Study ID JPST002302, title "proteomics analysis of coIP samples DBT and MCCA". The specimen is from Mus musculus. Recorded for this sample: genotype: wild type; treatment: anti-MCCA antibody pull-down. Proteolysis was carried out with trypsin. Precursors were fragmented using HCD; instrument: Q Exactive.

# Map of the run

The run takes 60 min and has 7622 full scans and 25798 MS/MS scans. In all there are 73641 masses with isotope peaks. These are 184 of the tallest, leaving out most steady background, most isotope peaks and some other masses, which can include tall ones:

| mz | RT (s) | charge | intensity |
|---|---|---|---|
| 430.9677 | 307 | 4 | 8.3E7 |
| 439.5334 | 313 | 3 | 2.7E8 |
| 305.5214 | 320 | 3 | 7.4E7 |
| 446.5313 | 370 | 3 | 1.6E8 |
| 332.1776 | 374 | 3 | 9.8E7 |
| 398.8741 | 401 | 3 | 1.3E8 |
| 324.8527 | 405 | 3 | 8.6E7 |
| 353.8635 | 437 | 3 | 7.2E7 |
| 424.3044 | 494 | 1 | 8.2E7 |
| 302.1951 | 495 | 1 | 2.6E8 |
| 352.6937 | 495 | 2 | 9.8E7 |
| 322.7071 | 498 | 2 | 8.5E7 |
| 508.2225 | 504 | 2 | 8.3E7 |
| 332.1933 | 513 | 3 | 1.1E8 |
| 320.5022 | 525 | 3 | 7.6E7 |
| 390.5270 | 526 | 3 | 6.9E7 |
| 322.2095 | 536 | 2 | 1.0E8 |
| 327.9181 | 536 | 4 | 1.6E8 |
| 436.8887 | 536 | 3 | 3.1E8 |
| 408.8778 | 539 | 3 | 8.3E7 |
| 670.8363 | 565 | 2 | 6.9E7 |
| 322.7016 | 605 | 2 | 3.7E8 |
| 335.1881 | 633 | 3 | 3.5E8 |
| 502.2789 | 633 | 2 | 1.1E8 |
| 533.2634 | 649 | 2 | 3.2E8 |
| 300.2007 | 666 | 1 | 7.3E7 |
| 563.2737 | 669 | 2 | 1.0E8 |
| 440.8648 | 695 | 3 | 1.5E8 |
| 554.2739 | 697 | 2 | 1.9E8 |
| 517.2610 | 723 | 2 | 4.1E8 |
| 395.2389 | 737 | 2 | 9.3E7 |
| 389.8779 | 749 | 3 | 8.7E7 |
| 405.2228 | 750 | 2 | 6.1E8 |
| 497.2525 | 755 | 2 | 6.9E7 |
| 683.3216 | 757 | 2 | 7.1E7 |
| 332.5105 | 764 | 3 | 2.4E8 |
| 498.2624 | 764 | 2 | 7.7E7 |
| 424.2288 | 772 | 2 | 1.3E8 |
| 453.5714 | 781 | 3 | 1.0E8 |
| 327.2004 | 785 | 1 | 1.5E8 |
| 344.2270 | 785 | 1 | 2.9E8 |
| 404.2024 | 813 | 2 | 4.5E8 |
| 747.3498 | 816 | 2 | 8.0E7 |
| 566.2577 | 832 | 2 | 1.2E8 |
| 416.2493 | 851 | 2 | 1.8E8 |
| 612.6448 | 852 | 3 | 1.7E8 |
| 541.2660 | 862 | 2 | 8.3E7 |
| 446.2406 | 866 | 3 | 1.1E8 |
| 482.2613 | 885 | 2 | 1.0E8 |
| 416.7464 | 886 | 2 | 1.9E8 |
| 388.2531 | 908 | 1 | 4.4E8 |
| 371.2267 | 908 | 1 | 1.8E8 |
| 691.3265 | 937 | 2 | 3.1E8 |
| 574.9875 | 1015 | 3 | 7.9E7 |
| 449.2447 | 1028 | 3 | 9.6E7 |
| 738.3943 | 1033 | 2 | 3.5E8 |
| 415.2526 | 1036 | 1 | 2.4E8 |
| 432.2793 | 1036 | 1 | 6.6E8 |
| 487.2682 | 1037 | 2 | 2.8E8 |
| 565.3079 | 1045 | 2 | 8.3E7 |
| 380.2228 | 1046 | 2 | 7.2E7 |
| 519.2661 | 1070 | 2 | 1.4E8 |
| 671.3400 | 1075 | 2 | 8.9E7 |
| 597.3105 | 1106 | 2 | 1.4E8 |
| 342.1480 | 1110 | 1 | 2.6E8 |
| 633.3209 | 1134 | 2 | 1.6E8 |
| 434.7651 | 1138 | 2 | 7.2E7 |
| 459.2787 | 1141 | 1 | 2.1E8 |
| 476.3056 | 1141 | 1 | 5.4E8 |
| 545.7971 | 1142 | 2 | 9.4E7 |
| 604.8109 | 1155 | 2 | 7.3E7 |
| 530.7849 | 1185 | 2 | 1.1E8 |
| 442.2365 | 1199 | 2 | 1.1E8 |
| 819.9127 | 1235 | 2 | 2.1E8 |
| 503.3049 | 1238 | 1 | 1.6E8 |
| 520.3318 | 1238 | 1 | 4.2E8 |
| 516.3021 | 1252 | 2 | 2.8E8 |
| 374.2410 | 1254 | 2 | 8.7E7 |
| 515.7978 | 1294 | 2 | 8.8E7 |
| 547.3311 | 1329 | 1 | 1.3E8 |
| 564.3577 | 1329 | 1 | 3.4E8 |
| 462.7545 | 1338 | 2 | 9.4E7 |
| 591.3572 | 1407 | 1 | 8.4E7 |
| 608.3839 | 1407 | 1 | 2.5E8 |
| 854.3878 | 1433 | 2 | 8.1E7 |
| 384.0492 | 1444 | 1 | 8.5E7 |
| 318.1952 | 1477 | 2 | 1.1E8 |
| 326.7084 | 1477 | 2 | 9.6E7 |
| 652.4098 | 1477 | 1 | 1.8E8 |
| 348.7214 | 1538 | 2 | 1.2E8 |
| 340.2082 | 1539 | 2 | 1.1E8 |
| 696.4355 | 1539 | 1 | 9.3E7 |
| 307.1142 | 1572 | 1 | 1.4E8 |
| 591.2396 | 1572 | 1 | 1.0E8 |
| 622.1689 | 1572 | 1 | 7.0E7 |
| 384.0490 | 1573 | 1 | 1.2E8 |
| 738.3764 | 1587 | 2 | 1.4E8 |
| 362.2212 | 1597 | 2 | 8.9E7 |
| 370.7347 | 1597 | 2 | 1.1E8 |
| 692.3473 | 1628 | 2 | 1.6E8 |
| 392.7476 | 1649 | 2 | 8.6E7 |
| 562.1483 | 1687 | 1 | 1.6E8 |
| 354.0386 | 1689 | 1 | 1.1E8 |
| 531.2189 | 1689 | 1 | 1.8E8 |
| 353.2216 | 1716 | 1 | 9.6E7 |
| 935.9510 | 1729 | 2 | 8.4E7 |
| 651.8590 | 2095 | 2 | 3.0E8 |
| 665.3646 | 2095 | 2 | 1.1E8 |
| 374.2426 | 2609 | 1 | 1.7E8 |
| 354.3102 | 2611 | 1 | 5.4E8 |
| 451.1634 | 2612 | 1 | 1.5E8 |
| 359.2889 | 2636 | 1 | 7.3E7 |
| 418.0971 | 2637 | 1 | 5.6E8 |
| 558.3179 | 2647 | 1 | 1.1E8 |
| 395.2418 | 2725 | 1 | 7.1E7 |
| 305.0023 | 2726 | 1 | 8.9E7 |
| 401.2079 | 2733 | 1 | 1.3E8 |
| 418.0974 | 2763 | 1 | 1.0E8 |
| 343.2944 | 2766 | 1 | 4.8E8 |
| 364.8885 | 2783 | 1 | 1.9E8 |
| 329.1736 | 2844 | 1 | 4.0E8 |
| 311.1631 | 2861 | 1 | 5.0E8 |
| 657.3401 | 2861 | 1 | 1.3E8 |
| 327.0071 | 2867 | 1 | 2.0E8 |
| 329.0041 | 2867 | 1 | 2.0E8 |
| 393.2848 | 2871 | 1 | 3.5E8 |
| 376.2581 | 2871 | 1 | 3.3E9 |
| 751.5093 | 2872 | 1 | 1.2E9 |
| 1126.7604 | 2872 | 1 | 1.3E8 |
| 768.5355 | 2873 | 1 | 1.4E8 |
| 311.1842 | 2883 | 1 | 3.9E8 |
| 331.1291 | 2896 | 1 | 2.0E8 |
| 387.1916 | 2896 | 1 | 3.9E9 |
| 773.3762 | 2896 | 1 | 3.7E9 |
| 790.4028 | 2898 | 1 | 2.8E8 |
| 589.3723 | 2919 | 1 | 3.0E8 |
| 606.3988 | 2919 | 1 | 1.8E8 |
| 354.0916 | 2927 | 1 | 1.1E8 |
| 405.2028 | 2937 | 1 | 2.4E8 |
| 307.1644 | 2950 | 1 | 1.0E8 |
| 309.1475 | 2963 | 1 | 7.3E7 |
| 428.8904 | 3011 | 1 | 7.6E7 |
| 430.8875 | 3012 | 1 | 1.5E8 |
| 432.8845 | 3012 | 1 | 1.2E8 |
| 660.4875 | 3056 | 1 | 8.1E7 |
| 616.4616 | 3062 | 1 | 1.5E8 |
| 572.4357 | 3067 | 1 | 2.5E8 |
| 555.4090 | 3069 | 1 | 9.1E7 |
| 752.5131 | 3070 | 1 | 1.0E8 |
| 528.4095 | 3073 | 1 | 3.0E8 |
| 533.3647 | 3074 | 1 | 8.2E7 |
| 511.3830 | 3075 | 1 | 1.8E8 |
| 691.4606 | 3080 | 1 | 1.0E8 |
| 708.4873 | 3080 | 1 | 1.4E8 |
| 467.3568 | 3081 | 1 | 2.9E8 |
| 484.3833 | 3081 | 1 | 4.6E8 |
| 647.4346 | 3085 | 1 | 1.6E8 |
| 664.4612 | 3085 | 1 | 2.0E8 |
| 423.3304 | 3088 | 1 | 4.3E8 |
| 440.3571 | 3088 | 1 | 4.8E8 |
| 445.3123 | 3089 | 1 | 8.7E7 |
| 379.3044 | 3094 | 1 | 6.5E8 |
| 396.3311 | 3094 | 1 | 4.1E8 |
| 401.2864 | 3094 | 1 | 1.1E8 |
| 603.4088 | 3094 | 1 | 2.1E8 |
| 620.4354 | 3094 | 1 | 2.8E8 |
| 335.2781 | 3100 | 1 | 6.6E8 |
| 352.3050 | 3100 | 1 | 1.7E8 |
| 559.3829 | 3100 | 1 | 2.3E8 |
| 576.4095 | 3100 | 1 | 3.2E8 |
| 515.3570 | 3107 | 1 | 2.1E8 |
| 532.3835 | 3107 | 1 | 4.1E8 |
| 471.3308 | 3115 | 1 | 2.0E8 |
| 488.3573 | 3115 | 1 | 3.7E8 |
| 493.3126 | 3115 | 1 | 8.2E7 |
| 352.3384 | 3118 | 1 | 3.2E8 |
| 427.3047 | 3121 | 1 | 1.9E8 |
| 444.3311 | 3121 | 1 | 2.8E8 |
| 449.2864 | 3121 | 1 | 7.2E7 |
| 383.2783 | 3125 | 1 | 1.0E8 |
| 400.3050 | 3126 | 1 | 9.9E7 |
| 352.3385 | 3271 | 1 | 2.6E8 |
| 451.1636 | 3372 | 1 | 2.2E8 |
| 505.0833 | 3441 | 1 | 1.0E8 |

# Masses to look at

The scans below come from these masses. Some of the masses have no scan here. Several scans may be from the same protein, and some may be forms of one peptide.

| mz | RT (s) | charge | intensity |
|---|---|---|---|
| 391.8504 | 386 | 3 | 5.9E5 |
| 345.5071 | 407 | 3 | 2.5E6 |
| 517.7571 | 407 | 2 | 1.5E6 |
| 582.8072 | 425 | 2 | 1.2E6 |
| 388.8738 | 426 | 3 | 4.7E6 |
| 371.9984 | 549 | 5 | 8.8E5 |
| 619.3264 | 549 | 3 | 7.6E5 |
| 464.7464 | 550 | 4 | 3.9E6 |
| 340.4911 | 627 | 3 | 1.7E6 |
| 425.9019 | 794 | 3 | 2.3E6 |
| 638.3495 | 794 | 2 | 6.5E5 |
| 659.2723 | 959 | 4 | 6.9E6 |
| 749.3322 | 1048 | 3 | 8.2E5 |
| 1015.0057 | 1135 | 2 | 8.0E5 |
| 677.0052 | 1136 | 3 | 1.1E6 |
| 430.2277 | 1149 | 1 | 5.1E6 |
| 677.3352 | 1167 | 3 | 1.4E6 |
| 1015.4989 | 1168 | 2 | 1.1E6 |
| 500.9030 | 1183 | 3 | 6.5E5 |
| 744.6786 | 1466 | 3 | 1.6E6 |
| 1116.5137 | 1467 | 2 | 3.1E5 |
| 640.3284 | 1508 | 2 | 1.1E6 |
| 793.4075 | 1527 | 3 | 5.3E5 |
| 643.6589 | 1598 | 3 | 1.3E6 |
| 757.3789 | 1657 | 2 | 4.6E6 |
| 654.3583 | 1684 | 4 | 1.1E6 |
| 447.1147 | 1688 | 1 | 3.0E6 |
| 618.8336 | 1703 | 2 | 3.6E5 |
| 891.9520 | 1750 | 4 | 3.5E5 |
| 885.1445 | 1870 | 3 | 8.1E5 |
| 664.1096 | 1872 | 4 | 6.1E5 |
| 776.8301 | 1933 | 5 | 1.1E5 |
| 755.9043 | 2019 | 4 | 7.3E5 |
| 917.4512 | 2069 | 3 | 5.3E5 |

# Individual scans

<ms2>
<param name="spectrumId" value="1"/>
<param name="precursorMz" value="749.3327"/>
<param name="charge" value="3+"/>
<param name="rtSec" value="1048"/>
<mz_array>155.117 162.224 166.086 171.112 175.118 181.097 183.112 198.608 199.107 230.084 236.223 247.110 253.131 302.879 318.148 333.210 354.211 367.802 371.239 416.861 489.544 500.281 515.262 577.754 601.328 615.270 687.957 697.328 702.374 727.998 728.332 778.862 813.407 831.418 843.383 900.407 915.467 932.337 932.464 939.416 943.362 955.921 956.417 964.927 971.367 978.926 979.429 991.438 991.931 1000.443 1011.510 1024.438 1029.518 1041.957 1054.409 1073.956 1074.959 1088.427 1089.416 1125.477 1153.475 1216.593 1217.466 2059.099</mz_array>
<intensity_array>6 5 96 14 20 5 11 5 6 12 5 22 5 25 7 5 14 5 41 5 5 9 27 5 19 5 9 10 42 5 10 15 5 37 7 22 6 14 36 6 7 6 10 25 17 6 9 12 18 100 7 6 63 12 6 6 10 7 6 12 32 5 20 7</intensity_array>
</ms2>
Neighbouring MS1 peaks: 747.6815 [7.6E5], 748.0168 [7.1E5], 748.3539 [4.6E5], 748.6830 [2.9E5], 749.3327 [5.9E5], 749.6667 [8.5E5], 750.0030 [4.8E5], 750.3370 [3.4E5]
Interpreted peaks: -
First choice: unassigned

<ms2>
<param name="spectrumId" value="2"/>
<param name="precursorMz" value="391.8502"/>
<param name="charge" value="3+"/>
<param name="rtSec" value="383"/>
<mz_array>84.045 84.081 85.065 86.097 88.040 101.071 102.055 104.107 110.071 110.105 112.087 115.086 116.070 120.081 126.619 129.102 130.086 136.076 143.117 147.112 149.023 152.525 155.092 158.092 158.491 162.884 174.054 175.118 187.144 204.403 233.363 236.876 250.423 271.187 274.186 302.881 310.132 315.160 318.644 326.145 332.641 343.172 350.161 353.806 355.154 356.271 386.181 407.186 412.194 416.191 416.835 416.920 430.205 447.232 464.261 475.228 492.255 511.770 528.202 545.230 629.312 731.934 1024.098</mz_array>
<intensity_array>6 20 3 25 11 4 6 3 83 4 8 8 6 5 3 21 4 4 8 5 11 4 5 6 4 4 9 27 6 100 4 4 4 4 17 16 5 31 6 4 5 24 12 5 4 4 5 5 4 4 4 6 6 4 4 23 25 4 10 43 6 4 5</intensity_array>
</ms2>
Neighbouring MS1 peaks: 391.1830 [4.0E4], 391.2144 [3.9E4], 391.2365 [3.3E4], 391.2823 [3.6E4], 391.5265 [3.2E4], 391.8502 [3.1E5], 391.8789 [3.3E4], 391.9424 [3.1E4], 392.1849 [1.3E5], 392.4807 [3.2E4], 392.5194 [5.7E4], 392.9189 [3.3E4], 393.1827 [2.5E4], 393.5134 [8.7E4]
Interpreted peaks: 175.12 [y1], 274.19 [y2], 492.26 [y3], 629.31 [y4], 315.16 [y4++], 416.19 [y6++], 343.17 [b3], 430.21 [b4], 545.23 [b5], 158.09 [y1-NH3], 475.23 [y3-NH3], 407.19 [y6-H2O++], 326.15 [b3-NH3], 412.19 [b4-H2O], 528.20 [b5-NH3], 332.64 [b6-H2O++], 88.04 [imm. D], 110.07 [imm. H], 112.09 [imm. R-NH3]
First choice: RADSDHW(+31.99)VR 90%
Source protein: Titin (Ttn, A2ASS6)

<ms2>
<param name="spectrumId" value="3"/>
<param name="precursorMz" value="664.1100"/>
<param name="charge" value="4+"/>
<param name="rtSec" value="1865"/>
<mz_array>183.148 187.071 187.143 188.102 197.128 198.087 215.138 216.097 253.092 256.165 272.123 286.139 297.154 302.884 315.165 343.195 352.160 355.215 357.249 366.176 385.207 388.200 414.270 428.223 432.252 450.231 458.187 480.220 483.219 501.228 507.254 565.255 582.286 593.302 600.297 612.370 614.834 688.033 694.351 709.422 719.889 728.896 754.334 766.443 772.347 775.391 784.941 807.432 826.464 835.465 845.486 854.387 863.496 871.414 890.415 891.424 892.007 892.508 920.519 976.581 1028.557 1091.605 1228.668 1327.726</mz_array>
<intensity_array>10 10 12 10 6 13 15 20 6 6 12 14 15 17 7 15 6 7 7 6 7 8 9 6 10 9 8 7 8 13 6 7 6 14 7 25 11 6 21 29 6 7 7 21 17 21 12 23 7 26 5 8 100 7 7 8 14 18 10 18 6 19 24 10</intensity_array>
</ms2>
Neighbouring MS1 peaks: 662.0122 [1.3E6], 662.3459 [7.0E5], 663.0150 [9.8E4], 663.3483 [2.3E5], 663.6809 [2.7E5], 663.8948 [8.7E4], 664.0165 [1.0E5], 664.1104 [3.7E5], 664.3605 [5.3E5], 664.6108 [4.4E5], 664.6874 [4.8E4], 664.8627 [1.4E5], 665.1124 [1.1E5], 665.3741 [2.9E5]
Interpreted peaks: 357.25 [y3], 414.27 [y4], 612.37 [y6], 709.42 [y7], 355.22 [y7++], 766.44 [y8], 863.50 [y9], 432.25 [y9++], 976.58 [y10], 1091.61 [y11], 1228.67 [y12], 614.83 [y12++], 1327.73 [y13], 784.94 [y15++], 835.47 [y16++], 892.01 [y17++], 216.10 [b2], 315.17 [b3], 501.23 [b5], 600.30 [b6], 772.35 [b8], 871.41 [b9], 845.49 [y9-H2O], 719.89 [y14-NH3++], 826.46 [y16-H2O++], 198.09 [b2-H2O], 297.15 [b3-H2O], 483.22 [b5-H2O], 582.29 [b6-H2O], 754.33 [b8-H2O], 854.39 [b9-NH3], 188.10 [a2], 187.07 [GE internal], 187.14 [IT-CO internal], 197.13 [IT-H2O internal], 215.14 [IT internal], 253.09 [HD internal], 272.12 [VGD internal], 286.14 [VGE internal], 343.20 [TIQ internal], 352.16 [VHD internal], 366.18 [HDI internal], 385.21 [VGEV internal], 450.23 [PGPPT internal], 480.22 [QVHD internal], 507.25 [PGPPTG internal], 892.51 [y17++ 13C]
First choice: NTVGEVGDVITIQVHDIPGPPTGPIK 99%
Source protein: Titin (Ttn, A2ASS6)

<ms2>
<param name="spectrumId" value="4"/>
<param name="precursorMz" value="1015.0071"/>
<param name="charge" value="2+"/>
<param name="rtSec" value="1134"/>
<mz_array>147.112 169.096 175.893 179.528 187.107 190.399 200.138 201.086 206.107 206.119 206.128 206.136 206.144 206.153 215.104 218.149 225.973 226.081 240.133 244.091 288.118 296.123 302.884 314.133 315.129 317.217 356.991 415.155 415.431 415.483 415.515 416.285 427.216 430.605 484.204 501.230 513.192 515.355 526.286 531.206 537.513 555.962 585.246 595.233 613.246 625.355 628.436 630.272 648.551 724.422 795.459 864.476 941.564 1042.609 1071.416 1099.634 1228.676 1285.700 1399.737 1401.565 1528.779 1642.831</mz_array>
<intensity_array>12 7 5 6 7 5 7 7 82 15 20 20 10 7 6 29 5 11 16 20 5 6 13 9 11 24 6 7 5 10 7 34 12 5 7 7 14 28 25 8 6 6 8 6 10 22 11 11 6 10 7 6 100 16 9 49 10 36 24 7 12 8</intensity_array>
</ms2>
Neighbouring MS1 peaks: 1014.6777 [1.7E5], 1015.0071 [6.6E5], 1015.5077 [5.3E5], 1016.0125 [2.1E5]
Interpreted peaks: 147.11 [y1], 218.15 [y2], 317.22 [y3], 416.29 [y4], 515.36 [y5], 628.44 [y6], 941.56 [y9], 1042.61 [y10], 1099.63 [y11], 1228.68 [y12], 1285.70 [y13], 1399.74 [y14], 1528.78 [y15], 1642.83 [y16], 187.11 [b2], 501.23 [b5], 630.27 [b6], 1401.57 [b14], 200.14 [y2-H2O], 169.10 [b2-H2O], 240.13 [b3-H2O], 484.20 [b5-NH3], 613.25 [b6-NH3], 1071.42 [b11-NH3], 201.09 [AE internal], 226.08 [EN-H2O internal], 244.09 [EN internal], 288.12 [SAE internal], 296.12 [PSE-H2O internal], 314.13 [PSE internal], 315.13 [AEN internal], 415.16 [NENG internal], 427.22 [PSEI internal], 526.29 [PSEIV internal], 625.36 [PSEIVV internal]
First choice: VSAENENGEGTPSEIVVVAK 99%
Source protein: Titin (Ttn, A2ASS6)

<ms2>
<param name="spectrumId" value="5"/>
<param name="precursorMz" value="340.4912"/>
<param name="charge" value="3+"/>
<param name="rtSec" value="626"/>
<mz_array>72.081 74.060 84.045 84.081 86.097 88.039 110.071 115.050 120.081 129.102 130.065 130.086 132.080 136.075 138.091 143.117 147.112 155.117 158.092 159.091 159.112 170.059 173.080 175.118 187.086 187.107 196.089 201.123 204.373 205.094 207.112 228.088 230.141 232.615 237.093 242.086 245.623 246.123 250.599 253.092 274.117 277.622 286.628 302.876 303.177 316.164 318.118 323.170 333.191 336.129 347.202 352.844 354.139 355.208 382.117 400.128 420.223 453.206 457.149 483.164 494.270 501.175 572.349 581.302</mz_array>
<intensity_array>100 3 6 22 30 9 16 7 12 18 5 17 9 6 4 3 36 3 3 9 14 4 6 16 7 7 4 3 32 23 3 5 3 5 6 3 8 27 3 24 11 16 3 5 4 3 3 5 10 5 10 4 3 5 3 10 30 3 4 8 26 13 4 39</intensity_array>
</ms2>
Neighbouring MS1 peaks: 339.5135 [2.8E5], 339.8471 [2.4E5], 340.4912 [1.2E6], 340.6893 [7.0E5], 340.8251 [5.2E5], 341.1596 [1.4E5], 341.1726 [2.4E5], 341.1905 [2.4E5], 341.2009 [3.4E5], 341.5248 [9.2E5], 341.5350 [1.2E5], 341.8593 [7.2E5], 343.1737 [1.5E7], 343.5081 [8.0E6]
Interpreted peaks: 147.11 [y1], 74.06 [y1++], 333.19 [y2], 420.22 [y3], 253.09 [b2], 400.13 [b3], 501.18 [b4], 129.10 [y1-H2O], 130.09 [y1-NH3], 316.16 [y2-NH3], 336.13 [b3-CH4SO], 382.12 [b3-H2O], 483.16 [b4-H2O], 242.09 [b4-H2O++], 88.04 [a1], 72.08 [imm. V], 84.08 [imm. K-NH3], 110.07 [imm. H], 159.09 [imm. W]
First choice: DHM(+15.99)TVSWK 99%
Source protein: Titin (Ttn, A2ASS6)

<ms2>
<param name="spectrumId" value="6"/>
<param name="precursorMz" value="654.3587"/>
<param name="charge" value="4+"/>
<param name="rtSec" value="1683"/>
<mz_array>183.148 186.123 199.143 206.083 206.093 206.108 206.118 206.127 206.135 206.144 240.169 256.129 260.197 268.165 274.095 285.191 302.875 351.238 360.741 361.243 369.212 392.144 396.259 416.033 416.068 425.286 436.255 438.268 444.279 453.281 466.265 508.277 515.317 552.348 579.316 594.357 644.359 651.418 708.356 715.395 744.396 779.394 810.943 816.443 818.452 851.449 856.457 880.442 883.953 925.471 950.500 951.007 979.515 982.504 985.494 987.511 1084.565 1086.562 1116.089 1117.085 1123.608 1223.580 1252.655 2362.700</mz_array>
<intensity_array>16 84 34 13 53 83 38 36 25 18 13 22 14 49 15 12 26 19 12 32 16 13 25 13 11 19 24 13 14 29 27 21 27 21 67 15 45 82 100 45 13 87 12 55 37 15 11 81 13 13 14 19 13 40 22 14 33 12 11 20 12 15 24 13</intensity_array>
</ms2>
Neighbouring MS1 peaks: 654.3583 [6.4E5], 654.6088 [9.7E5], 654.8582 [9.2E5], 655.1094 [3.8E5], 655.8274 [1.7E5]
Interpreted peaks: 260.20 [y2], 361.24 [y3], 508.28 [y4], 579.32 [y5], 708.36 [y6], 779.39 [y7], 880.44 [y8], 979.52 [y9], 1223.58 [y11], 982.50 [y18++], 1116.09 [y21++], 744.40 [y21+++], 199.14 [b2], 651.42 [b7], 818.45 [b16++], 444.28 [y4-CH4SO], 515.32 [y5-CH4SO], 644.36 [y6-CH4SO], 715.40 [y7-CH4SO], 816.44 [y8-CH4SO], 925.47 [y17-NH3++], 950.50 [y18-CH4SO++], 256.13 [PTG internal], 268.17 [PGI internal], 285.19 [VGK internal], 369.21 [GIPT internal], 392.14 [FDE internal], 396.26 [KPGI internal], 466.27 [PGIPT internal], 594.36 [PTGPIK internal], 951.01 [y18-CH4SO++ 13C]
First choice: VVGKPGIPTGPIKFDEVTAEAM(+15.99)TLK 99%
Source protein: Titin (Ttn, A2ASS6)

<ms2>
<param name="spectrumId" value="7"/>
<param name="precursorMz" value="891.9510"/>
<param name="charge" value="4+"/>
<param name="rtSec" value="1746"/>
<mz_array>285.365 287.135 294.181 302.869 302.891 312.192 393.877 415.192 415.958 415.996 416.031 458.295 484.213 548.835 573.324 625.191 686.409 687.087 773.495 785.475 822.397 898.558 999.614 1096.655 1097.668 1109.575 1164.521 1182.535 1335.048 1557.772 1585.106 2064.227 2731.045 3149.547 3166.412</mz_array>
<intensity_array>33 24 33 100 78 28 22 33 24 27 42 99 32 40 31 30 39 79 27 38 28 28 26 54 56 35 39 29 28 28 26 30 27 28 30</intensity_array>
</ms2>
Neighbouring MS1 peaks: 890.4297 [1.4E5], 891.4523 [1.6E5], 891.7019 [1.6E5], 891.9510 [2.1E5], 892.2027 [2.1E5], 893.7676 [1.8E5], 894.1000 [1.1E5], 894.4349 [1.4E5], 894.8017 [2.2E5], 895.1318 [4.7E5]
Interpreted peaks: 458.30 [y4], 573.32 [y5], 686.41 [y6], 785.48 [y7], 898.56 [y8], 999.61 [y9], 1096.66 [y10], 548.84 [y10++], 1109.58 [y19++], 287.14 [b3], 415.19 [b5], 294.18 [PTI-H2O internal], 312.19 [PTI internal], 1097.67 [y10 13C]
First choice: NTAGAISAPSESTGTIIC(+57.02)KDEYEAPTIVLDPTIK as its M+2 isotope 90%
Source protein: Titin (Ttn, A2ASS6)

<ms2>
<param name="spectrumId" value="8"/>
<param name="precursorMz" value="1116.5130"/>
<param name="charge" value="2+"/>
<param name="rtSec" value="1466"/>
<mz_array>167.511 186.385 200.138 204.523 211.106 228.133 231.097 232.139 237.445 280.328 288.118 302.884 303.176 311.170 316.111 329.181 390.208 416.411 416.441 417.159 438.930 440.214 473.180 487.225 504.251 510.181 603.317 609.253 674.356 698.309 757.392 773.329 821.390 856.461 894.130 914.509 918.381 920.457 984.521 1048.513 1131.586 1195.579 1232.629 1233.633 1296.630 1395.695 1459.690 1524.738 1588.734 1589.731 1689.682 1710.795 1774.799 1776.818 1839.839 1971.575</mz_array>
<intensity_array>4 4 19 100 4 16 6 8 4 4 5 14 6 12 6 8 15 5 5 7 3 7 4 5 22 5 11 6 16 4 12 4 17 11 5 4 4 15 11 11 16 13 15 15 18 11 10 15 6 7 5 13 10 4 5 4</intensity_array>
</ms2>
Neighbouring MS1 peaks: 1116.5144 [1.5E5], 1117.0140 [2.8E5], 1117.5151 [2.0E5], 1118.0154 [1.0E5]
Interpreted peaks: 232.14 [y2], 303.18 [y3], 390.21 [y4], 504.25 [y5], 603.32 [y6], 674.36 [y7], 821.39 [y8], 920.46 [y9], 1048.51 [y10], 1195.58 [y11], 1296.63 [y12], 1459.69 [y13], 1588.73 [y14], 1774.80 [y16], 228.13 [b2], 329.18 [b3], 773.33 [b7], 487.23 [y5-NH3], 757.39 [y8-CH4SO], 856.46 [y9-CH4SO], 984.52 [y10-CH4SO], 1131.59 [y11-CH4SO], 1232.63 [y12-CH4SO], 1395.70 [y13-CH4SO], 1524.74 [y14-CH4SO], 1710.80 [y16-CH4SO], 1839.84 [y17-CH4SO], 211.11 [b2-NH3], 311.17 [b3-H2O], 440.21 [b4-H2O], 918.38 [b8-H2O], 200.14 [a2], 231.10 [TE internal], 288.12 [TEG internal], 316.11 [EGE internal], 417.16 [TEGE internal], 1233.63 [y12-CH4SO 13C], 1589.73 [y14 13C]
First choice: NLTEGEEYTFQVM(+15.99)AVNSAGR 99%
Source protein: Titin (Ttn, A2ASS6)

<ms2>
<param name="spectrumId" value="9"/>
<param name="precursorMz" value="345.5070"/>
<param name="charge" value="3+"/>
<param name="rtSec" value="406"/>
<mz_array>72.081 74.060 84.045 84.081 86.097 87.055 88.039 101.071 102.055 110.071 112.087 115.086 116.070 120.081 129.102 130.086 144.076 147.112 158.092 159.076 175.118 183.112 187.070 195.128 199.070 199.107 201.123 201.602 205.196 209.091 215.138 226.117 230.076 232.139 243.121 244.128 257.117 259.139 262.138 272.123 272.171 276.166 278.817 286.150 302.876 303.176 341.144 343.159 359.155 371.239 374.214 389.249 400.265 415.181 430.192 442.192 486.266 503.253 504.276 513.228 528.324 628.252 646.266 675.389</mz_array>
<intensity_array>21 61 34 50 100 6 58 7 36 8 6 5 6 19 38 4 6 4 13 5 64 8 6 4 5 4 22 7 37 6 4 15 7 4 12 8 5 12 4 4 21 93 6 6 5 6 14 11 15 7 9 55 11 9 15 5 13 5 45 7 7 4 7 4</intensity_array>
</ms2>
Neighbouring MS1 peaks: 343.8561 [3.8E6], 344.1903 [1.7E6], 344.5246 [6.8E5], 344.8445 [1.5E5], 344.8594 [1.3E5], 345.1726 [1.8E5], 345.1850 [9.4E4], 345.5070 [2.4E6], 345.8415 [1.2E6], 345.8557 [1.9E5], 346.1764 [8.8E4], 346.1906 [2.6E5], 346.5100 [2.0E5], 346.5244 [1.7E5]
Interpreted peaks: 175.12 [y1], 276.17 [y2], 389.25 [y3], 195.13 [y3++], 504.28 [y4], 244.13 [b2], 359.16 [b3], 430.19 [b4], 646.27 [b6], 158.09 [y1-NH3], 259.14 [y2-NH3], 371.24 [y3-H2O], 486.27 [y4-H2O], 226.12 [b2-H2O], 341.14 [b3-H2O], 513.23 [b5-H2O], 257.12 [b5-H2O++], 628.25 [b6-H2O], 88.04 [a1], 159.08 [DA-CO internal], 187.07 [DA internal], 215.14 [LT internal], 74.06 [imm. T], 84.08 [imm. K-NH3], 86.10 [imm. L/I], 112.09 [imm. R-NH3]
First choice: DKDATDLTR 99%
Source protein: Titin (Ttn, A2ASS6)

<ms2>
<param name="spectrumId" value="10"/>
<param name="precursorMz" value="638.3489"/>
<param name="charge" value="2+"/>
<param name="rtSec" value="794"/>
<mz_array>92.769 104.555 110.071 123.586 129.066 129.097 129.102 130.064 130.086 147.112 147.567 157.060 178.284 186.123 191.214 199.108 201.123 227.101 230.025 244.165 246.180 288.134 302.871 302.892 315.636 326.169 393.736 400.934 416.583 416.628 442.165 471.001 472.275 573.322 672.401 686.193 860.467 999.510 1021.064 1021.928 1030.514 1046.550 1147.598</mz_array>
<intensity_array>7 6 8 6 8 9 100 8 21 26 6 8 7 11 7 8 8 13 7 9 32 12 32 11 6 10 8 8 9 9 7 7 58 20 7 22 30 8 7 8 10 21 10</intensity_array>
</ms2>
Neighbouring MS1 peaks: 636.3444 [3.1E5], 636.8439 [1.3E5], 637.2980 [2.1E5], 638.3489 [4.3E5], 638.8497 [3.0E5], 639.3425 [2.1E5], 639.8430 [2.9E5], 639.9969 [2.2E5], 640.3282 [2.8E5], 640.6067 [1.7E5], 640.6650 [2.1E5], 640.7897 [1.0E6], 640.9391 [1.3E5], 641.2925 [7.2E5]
Interpreted peaks: 147.11 [y1], 246.18 [y2], 472.28 [y4], 573.32 [y5], 860.47 [y8], 1046.55 [y9], 1147.60 [y10], 1030.51 [b9], 129.10 [y1-H2O], 130.09 [y1-NH3], 326.17 [PEV internal]
First choice: KTWSTVTPEVK 99%
Source protein: Titin (Ttn, A2ASS6)

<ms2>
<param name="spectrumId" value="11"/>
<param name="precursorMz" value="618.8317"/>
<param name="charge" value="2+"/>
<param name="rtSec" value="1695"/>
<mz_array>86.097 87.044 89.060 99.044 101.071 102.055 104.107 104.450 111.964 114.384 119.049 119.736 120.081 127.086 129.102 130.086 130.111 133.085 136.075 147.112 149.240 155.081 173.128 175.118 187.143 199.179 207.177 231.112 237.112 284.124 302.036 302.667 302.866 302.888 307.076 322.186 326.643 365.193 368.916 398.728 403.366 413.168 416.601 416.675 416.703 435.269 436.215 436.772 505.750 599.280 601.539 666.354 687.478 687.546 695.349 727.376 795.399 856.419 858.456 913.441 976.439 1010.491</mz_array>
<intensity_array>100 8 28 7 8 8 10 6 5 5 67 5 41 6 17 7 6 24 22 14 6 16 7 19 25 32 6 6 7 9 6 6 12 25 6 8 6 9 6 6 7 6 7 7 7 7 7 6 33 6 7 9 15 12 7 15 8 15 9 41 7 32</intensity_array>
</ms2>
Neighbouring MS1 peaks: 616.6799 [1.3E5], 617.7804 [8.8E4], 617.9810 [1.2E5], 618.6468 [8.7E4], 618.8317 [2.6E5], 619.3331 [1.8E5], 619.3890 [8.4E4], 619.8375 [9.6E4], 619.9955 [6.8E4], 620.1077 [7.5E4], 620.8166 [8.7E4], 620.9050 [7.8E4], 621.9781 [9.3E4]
Interpreted peaks: 175.12 [y1], 322.19 [y2], 435.27 [y3], 727.38 [y5], 856.42 [y6], 913.44 [y7], 1010.49 [y8], 505.75 [y8++], 199.18 [a2], 127.09 [PG-CO internal], 155.08 [PG internal], 284.12 [PGQ(+0.98) internal], 413.17 [PGQ(+0.98)E internal], 86.10 [imm. L/I], 102.06 [imm. E], 120.08 [imm. F], 136.08 [imm. Y]
First choice: LIPGQ(+0.98)EYIFR 99%
Source protein: Titin (Ttn, A2ASS6)

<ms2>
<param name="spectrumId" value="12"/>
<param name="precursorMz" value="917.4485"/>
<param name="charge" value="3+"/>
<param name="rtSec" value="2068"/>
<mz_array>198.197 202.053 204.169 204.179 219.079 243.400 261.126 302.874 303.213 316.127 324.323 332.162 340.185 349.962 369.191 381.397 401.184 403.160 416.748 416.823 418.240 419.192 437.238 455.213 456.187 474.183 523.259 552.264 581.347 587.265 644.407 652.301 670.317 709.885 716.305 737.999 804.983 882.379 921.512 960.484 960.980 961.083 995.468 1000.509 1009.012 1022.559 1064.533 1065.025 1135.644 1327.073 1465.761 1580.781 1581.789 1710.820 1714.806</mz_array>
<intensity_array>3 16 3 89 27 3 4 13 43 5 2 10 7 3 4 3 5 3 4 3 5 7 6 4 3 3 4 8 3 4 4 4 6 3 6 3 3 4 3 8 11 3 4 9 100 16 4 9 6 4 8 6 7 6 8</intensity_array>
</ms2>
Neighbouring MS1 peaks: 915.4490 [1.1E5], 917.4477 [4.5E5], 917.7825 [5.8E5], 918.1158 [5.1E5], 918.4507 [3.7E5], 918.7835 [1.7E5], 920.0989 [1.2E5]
Interpreted peaks: 303.21 [y2], 418.24 [y3], 644.41 [y5], 921.51 [y7], 1022.56 [y8], 1135.64 [y9], 1465.76 [y13], 1580.78 [y14], 960.48 [y17++], 1009.01 [y18++], 219.08 [b2], 332.16 [b3], 419.19 [b4], 1064.53 [y19-H2O++], 1065.03 [y19-NH3++], 401.18 [b4-H2O], 587.27 [b5-H2O], 670.32 [b6-CH4SO], 716.31 [b6-H2O], 261.13 [M(+15.99)L internal], 316.13 [WE internal], 340.19 [PLE internal], 403.16 [SWE internal], 437.24 [EPPL internal], 455.21 [PLED internal], 552.26 [PPLED internal], 960.98 [y17++ 13C], 1581.79 [y14 13C]
First choice: AM(+15.99)LSWEPPLEDGGSEITNYIIDKR 99%
Source protein: Titin (Ttn, A2ASS6)

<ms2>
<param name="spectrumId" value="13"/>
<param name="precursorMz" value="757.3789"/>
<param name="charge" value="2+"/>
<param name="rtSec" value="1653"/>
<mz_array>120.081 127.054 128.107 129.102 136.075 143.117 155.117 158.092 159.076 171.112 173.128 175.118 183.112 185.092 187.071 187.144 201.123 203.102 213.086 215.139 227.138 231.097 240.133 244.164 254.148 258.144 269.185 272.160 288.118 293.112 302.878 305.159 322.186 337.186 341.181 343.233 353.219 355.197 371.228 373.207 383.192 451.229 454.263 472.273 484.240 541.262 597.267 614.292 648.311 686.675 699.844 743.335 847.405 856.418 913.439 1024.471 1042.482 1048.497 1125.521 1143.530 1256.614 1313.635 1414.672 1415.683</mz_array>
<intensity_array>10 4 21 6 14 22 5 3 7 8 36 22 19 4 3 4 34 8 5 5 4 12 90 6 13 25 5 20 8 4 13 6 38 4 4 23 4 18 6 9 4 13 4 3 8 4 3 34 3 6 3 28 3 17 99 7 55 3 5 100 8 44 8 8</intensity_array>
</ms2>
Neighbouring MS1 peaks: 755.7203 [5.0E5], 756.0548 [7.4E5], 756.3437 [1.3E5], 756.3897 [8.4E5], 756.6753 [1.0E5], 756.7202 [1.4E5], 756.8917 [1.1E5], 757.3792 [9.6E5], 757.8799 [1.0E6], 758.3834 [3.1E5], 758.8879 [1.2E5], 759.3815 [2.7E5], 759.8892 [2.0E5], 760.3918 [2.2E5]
Interpreted peaks: 175.12 [y1], 322.19 [y2], 451.23 [y3], 614.29 [y4], 743.34 [y5], 856.42 [y6], 913.44 [y7], 1042.48 [y8], 1143.53 [y9], 1256.61 [y10], 1313.64 [y11], 1414.67 [y12], 201.12 [b2], 258.14 [b3], 371.23 [b4], 472.27 [b5], 158.09 [y1-NH3], 305.16 [y2-NH3], 597.27 [y4-NH3], 1024.47 [y8-H2O], 1125.52 [y9-H2O], 648.31 [y11-H2O++], 183.11 [b2-H2O], 240.13 [b3-H2O], 353.22 [b4-H2O], 454.26 [b5-H2O], 173.13 [a2], 343.23 [a4], 143.12 [GL-CO internal], 159.08 [TG internal], 171.11 [GL internal], 187.07 [EG internal], 187.14 [LT-CO internal], 203.10 [TE-CO internal], 213.09 [TE-H2O internal], 215.14 [LT internal], 231.10 [TE internal], 254.15 [TGL-H2O internal], 272.16 [TGL internal], 288.12 [TEG internal], 293.11 [EY internal], 373.21 [TGLT internal], 120.08 [imm. F], 136.08 [imm. Y], 1415.68 [y12 13C]
First choice: VTGLTEGLEYEFR 99%
Source protein: Titin (Ttn, A2ASS6)

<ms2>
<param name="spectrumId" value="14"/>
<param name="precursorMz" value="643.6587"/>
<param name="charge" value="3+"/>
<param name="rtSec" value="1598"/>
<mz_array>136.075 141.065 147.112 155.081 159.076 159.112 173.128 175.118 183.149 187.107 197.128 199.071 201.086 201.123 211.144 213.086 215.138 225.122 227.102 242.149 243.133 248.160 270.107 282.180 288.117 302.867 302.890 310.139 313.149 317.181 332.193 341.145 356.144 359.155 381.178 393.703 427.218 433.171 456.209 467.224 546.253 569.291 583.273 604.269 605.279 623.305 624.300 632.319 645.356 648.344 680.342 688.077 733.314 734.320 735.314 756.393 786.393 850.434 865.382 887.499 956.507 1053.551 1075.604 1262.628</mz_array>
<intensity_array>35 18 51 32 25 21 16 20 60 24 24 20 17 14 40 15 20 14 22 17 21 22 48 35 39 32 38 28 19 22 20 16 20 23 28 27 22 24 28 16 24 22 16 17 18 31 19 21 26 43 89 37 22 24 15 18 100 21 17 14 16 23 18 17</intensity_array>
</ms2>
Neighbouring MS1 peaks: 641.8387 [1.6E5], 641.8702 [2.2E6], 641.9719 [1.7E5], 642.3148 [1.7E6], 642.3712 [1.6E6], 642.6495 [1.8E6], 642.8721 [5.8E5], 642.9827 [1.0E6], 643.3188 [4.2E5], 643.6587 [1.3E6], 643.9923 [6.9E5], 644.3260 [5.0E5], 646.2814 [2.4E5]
Interpreted peaks: 147.11 [y1], 248.16 [y2], 623.31 [y5], 850.43 [y7], 1262.63 [y11], 680.34 [y12++], 159.08 [b2], 288.12 [b3], 359.16 [b4], 456.21 [b5], 569.29 [b6], 648.34 [y12-CH4SO++], 141.07 [b2-H2O], 270.11 [b3-H2O], 341.15 [b4-H2O], 282.18 [APL internal], 310.14 [PPD internal], 624.30 [PPDSLN internal]
First choice: ASEAPLPPDSLNIM(+15.99)DITK as its M+1 isotope 99%
Source protein: Titin (Ttn, A2ASS6)

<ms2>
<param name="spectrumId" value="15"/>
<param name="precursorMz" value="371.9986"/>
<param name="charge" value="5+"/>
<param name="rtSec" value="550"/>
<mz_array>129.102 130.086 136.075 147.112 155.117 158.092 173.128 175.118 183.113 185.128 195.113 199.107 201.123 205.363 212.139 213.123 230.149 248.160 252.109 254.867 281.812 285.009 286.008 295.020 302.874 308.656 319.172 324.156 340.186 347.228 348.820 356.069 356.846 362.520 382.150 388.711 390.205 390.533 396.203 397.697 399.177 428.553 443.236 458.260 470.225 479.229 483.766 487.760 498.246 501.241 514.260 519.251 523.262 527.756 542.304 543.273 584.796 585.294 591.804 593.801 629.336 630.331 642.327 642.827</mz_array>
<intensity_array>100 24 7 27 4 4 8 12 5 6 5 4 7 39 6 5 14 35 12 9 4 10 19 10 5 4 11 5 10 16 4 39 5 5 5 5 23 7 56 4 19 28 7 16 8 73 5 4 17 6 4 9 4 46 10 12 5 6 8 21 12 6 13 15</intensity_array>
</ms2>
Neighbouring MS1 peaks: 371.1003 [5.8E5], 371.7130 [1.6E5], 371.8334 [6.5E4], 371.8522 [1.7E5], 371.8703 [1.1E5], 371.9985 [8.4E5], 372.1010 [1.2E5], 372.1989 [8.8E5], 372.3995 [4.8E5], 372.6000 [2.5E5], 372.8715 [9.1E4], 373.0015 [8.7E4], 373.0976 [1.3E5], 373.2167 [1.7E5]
Interpreted peaks: 147.11 [y1], 248.16 [y2], 347.23 [y3], 230.15 [b2], 487.76 [b8++], 593.80 [b10++], 396.20 [b10+++], 642.33 [b11++], 428.55 [b11+++], 129.10 [y1-H2O], 130.09 [y1-NH3], 458.26 [y4-H2O], 212.14 [b2-H2O], 213.12 [b2-NH3], 584.80 [b10-H2O++], 324.16 [PPE internal], 523.26 [PGRPD internal], 136.08 [imm. Y], 585.29 [b10-H2O++ 13C], 642.83 [b11++ 13C]
First choice: TKYDRPGRPDPPEVTK 90%
Source protein: Titin (Ttn, A2ASS6)

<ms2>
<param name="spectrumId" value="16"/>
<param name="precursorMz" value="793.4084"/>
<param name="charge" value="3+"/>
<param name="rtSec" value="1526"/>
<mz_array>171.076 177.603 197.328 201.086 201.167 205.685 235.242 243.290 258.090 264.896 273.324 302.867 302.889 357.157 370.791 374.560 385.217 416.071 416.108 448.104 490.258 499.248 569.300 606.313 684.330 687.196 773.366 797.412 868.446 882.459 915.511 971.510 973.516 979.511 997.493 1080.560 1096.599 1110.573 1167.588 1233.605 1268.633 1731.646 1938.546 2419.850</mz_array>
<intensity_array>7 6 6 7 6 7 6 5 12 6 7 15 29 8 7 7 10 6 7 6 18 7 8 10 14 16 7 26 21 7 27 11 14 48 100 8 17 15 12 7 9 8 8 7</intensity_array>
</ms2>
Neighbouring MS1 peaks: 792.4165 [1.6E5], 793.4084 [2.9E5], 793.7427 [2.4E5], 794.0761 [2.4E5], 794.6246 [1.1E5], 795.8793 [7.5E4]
Interpreted peaks: 882.46 [y8], 979.51 [y9], 490.26 [y9++], 1080.56 [y10], 1167.59 [y11], 1268.63 [y12], 385.22 [b3], 569.30 [b5], 684.33 [b6], 797.41 [b7], 868.45 [b8], 997.49 [b9], 499.25 [b9++], 1110.57 [b10], 606.31 [b11++], 915.51 [y9-CH4SO], 201.09 [AQ(+0.98) internal]
First choice: DIRPSDIAQ(+0.98)ITSTPTSSM(+15.99)LTVK 98%
Source protein: Titin (Ttn, A2ASS6)

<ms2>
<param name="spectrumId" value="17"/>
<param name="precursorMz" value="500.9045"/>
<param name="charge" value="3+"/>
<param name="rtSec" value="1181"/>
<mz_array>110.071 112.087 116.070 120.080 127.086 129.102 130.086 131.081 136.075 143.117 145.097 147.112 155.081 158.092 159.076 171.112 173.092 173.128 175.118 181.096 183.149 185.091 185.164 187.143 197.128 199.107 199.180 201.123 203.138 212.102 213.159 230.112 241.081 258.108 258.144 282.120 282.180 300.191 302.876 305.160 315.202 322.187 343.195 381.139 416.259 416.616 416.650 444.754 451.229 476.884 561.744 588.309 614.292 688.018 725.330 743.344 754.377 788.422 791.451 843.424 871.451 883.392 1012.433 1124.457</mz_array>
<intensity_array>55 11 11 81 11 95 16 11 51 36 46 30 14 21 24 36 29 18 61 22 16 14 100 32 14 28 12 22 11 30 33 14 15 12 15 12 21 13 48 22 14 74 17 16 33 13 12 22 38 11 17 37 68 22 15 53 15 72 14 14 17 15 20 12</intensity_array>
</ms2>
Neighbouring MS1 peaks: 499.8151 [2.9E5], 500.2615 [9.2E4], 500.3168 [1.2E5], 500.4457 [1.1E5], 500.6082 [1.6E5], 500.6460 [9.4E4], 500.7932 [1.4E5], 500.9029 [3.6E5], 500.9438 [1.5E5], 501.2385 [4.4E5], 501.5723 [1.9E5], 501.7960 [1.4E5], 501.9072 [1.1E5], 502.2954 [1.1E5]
Interpreted peaks: 175.12 [y1], 322.19 [y2], 451.23 [y3], 614.29 [y4], 173.09 [b2], 230.11 [b3], 343.20 [b4], 158.09 [y1-NH3], 305.16 [y2-NH3], 725.33 [y5-H2O], 883.39 [y7-H2O], 1012.43 [y8-H2O], 155.08 [b2-H2O], 212.10 [b3-H2O], 145.10 [a2], 315.20 [a4], 112.09 [imm. R-NH3], 120.08 [imm. F], 136.08 [imm. Y]
First choice: ATGLQEGTEYEFR 99%
Source protein: Titin (Ttn, A2ASS6)

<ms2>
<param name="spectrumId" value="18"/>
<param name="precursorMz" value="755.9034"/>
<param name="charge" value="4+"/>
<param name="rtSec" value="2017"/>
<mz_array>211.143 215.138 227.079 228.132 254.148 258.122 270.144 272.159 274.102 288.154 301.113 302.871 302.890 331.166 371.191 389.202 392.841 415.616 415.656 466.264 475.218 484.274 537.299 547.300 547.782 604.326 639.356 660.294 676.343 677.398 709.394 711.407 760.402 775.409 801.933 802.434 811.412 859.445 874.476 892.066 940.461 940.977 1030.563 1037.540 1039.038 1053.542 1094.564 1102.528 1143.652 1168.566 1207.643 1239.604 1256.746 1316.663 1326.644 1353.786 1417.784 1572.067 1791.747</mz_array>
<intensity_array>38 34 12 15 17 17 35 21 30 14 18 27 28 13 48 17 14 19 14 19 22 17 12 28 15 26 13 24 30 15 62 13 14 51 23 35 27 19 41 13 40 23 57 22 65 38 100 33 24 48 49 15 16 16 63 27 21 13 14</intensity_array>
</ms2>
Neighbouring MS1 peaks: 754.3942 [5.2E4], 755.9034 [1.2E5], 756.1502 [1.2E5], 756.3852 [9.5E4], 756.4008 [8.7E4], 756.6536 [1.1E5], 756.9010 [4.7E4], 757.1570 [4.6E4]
Interpreted peaks: 547.30 [y4], 676.34 [y5], 775.41 [y6], 874.48 [y7], 1037.54 [y8], 1094.56 [y9], 547.78 [y9++], 1207.64 [y10], 604.33 [y10++], 1417.78 [y12], 709.39 [y12++], 801.93 [y15++], 859.45 [y16++], 940.98 [y17++], 1039.04 [y19++], 288.15 [b3], 389.20 [b4], 711.41 [y6-CH4SO], 1030.56 [y9-CH4SO], 1143.65 [y10-CH4SO], 1353.79 [y12-CH4SO], 677.40 [y12-CH4SO++], 270.14 [b3-H2O], 371.19 [b4-H2O], 484.27 [b5-H2O], 211.14 [PI internal], 215.14 [IT internal], 258.12 [AW internal], 301.11 [DGGA internal], 475.22 [PVYD internal], 802.43 [y15++ 13C]
First choice: SSITLAWGKPVYDGGAPIIGYVVEM(+15.99)RPK 99%
Source protein: Titin (Ttn, A2ASS6)

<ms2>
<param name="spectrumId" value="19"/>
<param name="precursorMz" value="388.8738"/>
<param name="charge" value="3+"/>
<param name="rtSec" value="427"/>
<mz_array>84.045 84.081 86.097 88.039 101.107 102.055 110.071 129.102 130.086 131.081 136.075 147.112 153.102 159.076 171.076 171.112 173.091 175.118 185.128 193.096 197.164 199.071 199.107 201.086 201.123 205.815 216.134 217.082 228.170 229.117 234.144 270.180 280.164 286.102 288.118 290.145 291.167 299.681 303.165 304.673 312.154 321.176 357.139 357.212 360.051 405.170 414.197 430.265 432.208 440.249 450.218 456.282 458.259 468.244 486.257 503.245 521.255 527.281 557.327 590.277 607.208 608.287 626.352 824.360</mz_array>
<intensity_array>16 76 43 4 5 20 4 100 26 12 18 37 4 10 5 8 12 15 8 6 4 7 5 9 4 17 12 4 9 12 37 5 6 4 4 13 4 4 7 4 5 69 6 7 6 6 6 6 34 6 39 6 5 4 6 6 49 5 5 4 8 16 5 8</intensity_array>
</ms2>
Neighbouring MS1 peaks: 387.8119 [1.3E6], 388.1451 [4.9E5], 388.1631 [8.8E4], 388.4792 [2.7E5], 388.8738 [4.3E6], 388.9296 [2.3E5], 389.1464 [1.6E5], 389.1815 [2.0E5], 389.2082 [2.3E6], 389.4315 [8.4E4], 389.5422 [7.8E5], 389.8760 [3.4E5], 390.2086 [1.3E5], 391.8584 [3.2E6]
Interpreted peaks: 147.11 [y1], 234.14 [y2], 321.18 [y3], 450.22 [y4], 521.26 [y5], 608.29 [y6], 824.36 [y8], 228.17 [b2], 456.28 [b4], 557.33 [b5], 129.10 [y1-H2O], 130.09 [y1-NH3], 216.13 [y2-H2O], 303.17 [y3-H2O], 432.21 [y4-H2O], 503.25 [y5-H2O], 590.28 [y6-H2O], 626.35 [b6-H2O], 131.08 [SA-CO internal], 159.08 [SA internal], 173.09 [AE-CO internal], 199.07 [DT-H2O internal], 201.09 [AE internal], 201.12 [ID-CO internal], 217.08 [DT internal], 229.12 [ID internal], 288.12 [SAE internal], 357.21 [KID internal], 458.26 [KIDT internal], 84.05 [imm. E-H2O], 84.08 [imm. K-NH3], 86.10 [imm. L/I], 88.04 [imm. D], 101.11 [imm. K], 102.06 [imm. E]
First choice: VKIDTSAESSK 99%
Source protein: Titin (Ttn, A2ASS6)

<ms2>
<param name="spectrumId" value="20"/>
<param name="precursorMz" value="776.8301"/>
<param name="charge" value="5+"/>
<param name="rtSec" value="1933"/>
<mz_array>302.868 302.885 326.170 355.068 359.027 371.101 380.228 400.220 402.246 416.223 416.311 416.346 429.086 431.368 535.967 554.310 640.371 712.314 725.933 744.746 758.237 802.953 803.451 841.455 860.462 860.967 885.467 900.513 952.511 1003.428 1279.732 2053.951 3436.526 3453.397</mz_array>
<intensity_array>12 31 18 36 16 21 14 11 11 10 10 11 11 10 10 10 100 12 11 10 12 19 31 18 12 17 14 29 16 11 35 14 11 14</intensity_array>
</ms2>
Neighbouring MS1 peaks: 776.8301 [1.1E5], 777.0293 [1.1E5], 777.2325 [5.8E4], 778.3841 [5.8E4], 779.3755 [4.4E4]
Interpreted peaks: 803.45 [y7], 900.51 [y8], 1279.73 [y12], 640.37 [y12++], 802.95 [y15++], 860.46 [y16++], 326.17 [EPV internal], 380.23 [PPGK internal], 860.97 [y16++ 13C]
First choice: VM(+15.99)AINLAGVGKPSLPSEPVVALDPIDPPGKPEVISVTR as its M+1 isotope 35%; else VM(+15.99)AIN(+0.98)LAGVGKPSLPSEPVVALDPIDPPGKPEVISVTR 10%
A deamidated peptide is hard to tell from a heavier isotope of the unmodified one.
Source protein: Titin (Ttn, A2ASS6), if the peptide is right

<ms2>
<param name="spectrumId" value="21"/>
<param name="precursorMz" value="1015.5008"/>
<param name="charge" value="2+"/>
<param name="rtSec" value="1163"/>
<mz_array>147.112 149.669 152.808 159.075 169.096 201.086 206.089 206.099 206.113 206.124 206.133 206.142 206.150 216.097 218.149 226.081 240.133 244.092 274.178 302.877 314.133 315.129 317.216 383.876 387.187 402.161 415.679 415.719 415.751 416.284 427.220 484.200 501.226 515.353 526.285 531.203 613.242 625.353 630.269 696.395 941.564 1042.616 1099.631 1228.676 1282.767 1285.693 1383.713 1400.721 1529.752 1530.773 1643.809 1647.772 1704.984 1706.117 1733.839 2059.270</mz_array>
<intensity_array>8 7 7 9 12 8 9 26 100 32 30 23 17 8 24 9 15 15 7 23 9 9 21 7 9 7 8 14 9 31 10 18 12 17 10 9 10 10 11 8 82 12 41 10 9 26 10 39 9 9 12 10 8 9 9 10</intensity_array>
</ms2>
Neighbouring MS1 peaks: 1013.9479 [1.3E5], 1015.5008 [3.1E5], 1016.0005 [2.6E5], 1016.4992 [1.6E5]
Against scan 4, the neutral mass is about 0.99 Da heavier. Recurring here: that scan's y3, y4, y5, y9, y10, y11, y12 and y13. Shifted by that mass: that scan's y14 to 1400.72, y15 to 1529.75, y16 to 1643.81.
Interpreted peaks: 147.11 [y1], 218.15 [y2], 317.22 [y3], 416.28 [y4], 515.35 [y5], 941.56 [y9], 1042.62 [y10], 1099.63 [y11], 1228.68 [y12], 1285.69 [y13], 1400.72 [y14], 1529.75 [y15], 1643.81 [y16], 387.19 [b4], 501.23 [b5], 630.27 [b6], 169.10 [b2-H2O], 240.13 [b3-H2O], 484.20 [b5-NH3], 613.24 [b6-NH3], 159.08 [SA internal], 201.09 [AE internal], 216.10 [EN-CO internal], 226.08 [EN-H2O internal], 244.09 [EN internal], 314.13 [PSE internal], 315.13 [AEN internal], 402.16 [SAEN internal], 427.22 [PSEI internal], 526.29 [PSEIV internal], 625.35 [PSEIVV internal]
First choice: VSAENEN(+0.98)GEGTPSEIVVVAK 99%
Source protein: Titin (Ttn, A2ASS6)

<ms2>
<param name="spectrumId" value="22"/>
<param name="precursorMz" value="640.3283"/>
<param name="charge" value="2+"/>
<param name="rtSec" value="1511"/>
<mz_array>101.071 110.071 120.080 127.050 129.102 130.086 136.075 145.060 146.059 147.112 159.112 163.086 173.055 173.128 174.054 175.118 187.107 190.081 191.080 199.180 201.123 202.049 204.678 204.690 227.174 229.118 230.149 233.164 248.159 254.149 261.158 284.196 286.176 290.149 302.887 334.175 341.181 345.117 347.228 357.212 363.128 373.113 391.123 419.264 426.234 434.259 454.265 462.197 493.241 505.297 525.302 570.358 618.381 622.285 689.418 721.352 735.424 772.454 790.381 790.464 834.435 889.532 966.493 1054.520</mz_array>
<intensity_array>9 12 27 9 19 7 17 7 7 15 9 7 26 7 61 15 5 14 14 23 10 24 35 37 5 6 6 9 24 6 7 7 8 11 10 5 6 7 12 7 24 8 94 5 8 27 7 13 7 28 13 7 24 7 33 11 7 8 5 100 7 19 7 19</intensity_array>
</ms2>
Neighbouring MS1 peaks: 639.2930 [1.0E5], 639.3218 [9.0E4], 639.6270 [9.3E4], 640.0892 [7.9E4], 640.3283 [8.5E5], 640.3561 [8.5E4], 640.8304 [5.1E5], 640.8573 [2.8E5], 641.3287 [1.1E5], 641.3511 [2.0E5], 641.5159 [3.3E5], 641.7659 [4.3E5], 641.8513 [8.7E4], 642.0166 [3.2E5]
Interpreted peaks: 147.11 [y1], 248.16 [y2], 347.23 [y3], 434.26 [y4], 505.30 [y5], 618.38 [y6], 689.42 [y7], 790.46 [y8], 889.53 [y9], 173.06 [b2], 391.12 [b3], 129.10 [y1-H2O], 130.09 [y1-NH3], 230.15 [y2-H2O], 772.45 [y8-H2O], 373.11 [b3-H2O], 145.06 [a2], 363.13 [a3], 159.11 [SV-CO internal], 173.13 [VT-CO internal], 187.11 [SV internal], 201.12 [VT internal], 286.18 [TAL internal], 357.21 [TALA internal]
First choice: GDW(+31.99)VTALASVTK 90%
Source protein: Titin (Ttn, A2ASS6)

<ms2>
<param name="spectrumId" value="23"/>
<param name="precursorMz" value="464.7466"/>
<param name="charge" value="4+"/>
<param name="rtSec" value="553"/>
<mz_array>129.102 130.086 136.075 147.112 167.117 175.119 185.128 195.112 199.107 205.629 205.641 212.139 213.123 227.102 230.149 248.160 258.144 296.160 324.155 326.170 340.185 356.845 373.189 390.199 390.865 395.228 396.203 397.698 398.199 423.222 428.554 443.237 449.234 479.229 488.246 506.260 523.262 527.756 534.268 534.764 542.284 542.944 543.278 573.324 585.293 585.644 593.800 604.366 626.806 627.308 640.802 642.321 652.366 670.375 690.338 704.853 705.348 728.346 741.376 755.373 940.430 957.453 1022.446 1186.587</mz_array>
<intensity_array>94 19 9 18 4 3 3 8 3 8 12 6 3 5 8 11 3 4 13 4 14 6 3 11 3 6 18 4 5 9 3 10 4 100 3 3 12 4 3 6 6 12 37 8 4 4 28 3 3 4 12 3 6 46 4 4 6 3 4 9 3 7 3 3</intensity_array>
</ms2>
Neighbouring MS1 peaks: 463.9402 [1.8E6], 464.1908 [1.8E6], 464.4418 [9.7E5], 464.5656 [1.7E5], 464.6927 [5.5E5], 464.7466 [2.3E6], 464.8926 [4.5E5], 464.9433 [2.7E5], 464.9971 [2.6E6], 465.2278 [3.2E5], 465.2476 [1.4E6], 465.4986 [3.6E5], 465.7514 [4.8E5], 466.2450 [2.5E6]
The same neutral mass as scan 15, in a different charge state and at about the same time. Recurring here: scan 15's b2, b10++, b10+++, b11++, b11+++, y1 and y2.
Interpreted peaks: 147.11 [y1], 248.16 [y2], 573.32 [y5], 670.38 [y6], 542.94 [y14+++], 585.64 [y15+++], 230.15 [b2], 1186.59 [b10], 593.80 [b10++], 396.20 [b10+++], 642.32 [b11++], 428.55 [b11+++], 755.37 [b13++], 129.10 [y1-H2O], 130.09 [y1-NH3], 652.37 [y6-H2O], 212.14 [b2-H2O], 213.12 [b2-NH3], 585.29 [b10-NH3++], 324.16 [PPE internal], 326.17 [PEV internal], 423.22 [PPEV internal], 523.26 [PGRPD internal], 136.08 [imm. Y]
First choice: TKYDRPGRPDPPEVTK 90%
Source protein: Titin (Ttn, A2ASS6)

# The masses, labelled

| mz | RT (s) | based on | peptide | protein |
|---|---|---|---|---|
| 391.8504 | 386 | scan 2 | RADSDHW(+31.99)VR | Ttn |
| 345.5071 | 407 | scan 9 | DKDATDLTR | Ttn |
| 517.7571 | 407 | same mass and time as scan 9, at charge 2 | DKDATDLTR | Ttn |
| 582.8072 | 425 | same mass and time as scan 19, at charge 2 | VKIDTSAESSK | Ttn |
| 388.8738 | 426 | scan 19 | VKIDTSAESSK | Ttn |
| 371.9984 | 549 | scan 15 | TKYDRPGRPDPPEVTK | Ttn |
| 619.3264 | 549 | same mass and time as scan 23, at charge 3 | TKYDRPGRPDPPEVTK | Ttn |
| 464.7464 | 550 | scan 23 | TKYDRPGRPDPPEVTK | Ttn |
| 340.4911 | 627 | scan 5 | DHM(+15.99)TVSWK | Ttn |
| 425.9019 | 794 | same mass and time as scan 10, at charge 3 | KTWSTVTPEVK | Ttn |
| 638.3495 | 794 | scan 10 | KTWSTVTPEVK | Ttn |
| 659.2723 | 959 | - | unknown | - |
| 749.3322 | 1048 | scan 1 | unknown | - |
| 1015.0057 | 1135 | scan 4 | VSAENENGEGTPSEIVVVAK | Ttn |
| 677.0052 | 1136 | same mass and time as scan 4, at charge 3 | VSAENENGEGTPSEIVVVAK | Ttn |
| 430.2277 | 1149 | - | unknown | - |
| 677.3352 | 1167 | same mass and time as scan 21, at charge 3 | VSAENEN(+0.98)GEGTPSEIVVVAK | Ttn |
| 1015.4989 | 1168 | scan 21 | VSAENEN(+0.98)GEGTPSEIVVVAK | Ttn |
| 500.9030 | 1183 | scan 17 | ATGLQEGTEYEFR | Ttn |
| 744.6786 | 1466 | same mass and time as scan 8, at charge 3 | NLTEGEEYTFQVM(+15.99)AVNSAGR | Ttn |
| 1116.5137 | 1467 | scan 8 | NLTEGEEYTFQVM(+15.99)AVNSAGR | Ttn |
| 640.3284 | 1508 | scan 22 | GDW(+31.99)VTALASVTK | Ttn |
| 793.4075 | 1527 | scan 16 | DIRPSDIAQ(+0.98)ITSTPTSSM(+15.99)LTVK | Ttn |
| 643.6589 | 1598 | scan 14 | ASEAPLPPDSLNIM(+15.99)DITK as its M+1 isotope | Ttn |
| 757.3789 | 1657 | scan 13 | VTGLTEGLEYEFR | Ttn |
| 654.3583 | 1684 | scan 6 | VVGKPGIPTGPIKFDEVTAEAM(+15.99)TLK | Ttn |
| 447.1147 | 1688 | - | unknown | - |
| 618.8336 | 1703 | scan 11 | LIPGQ(+0.98)EYIFR | Ttn |
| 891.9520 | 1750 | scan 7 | NTAGAISAPSESTGTIIC(+57.02)KDEYEAPTIVLDPTIK as its M+2 isotope | Ttn |
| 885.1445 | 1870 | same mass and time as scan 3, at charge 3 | NTVGEVGDVITIQVHDIPGPPTGPIK | Ttn |
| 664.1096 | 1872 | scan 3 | NTVGEVGDVITIQVHDIPGPPTGPIK | Ttn |
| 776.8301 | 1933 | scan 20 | VM(+15.99)AINLAGVGKPSLPSEPVVALDPIDPPGKPEVISVTR as its M+1 isotope (only a guess) | Ttn, if the peptide is right |
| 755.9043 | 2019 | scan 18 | SSITLAWGKPVYDGGAPIIGYVVEM(+15.99)RPK | Ttn |
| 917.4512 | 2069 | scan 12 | AM(+15.99)LSWEPPLEDGGSEITNYIIDKR | Ttn |

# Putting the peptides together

- Scans 2, 3, 4, 5, 6, 7, 8, 9, 10, 11, 12, 13, 14, 15, 16, 17, 18, 19, 21, 22 and 23: 19 peptides of Titin (Ttn, A2ASS6). These scans cover residues 20027-20035, 20039-20049, 20180-20195, 20300-20327, 20532-20542, 20826-20837, 20845-20854, 21194-21217, 21291-21298, 21338-21350, 21418-21426, 21744-21763, 21861-21885, 22026-22038, 22141-22174, 22208-22229, 22750-22767, 22815-22834 and 22931-22956 of its 35213 residues. Scan 20 may belong here too.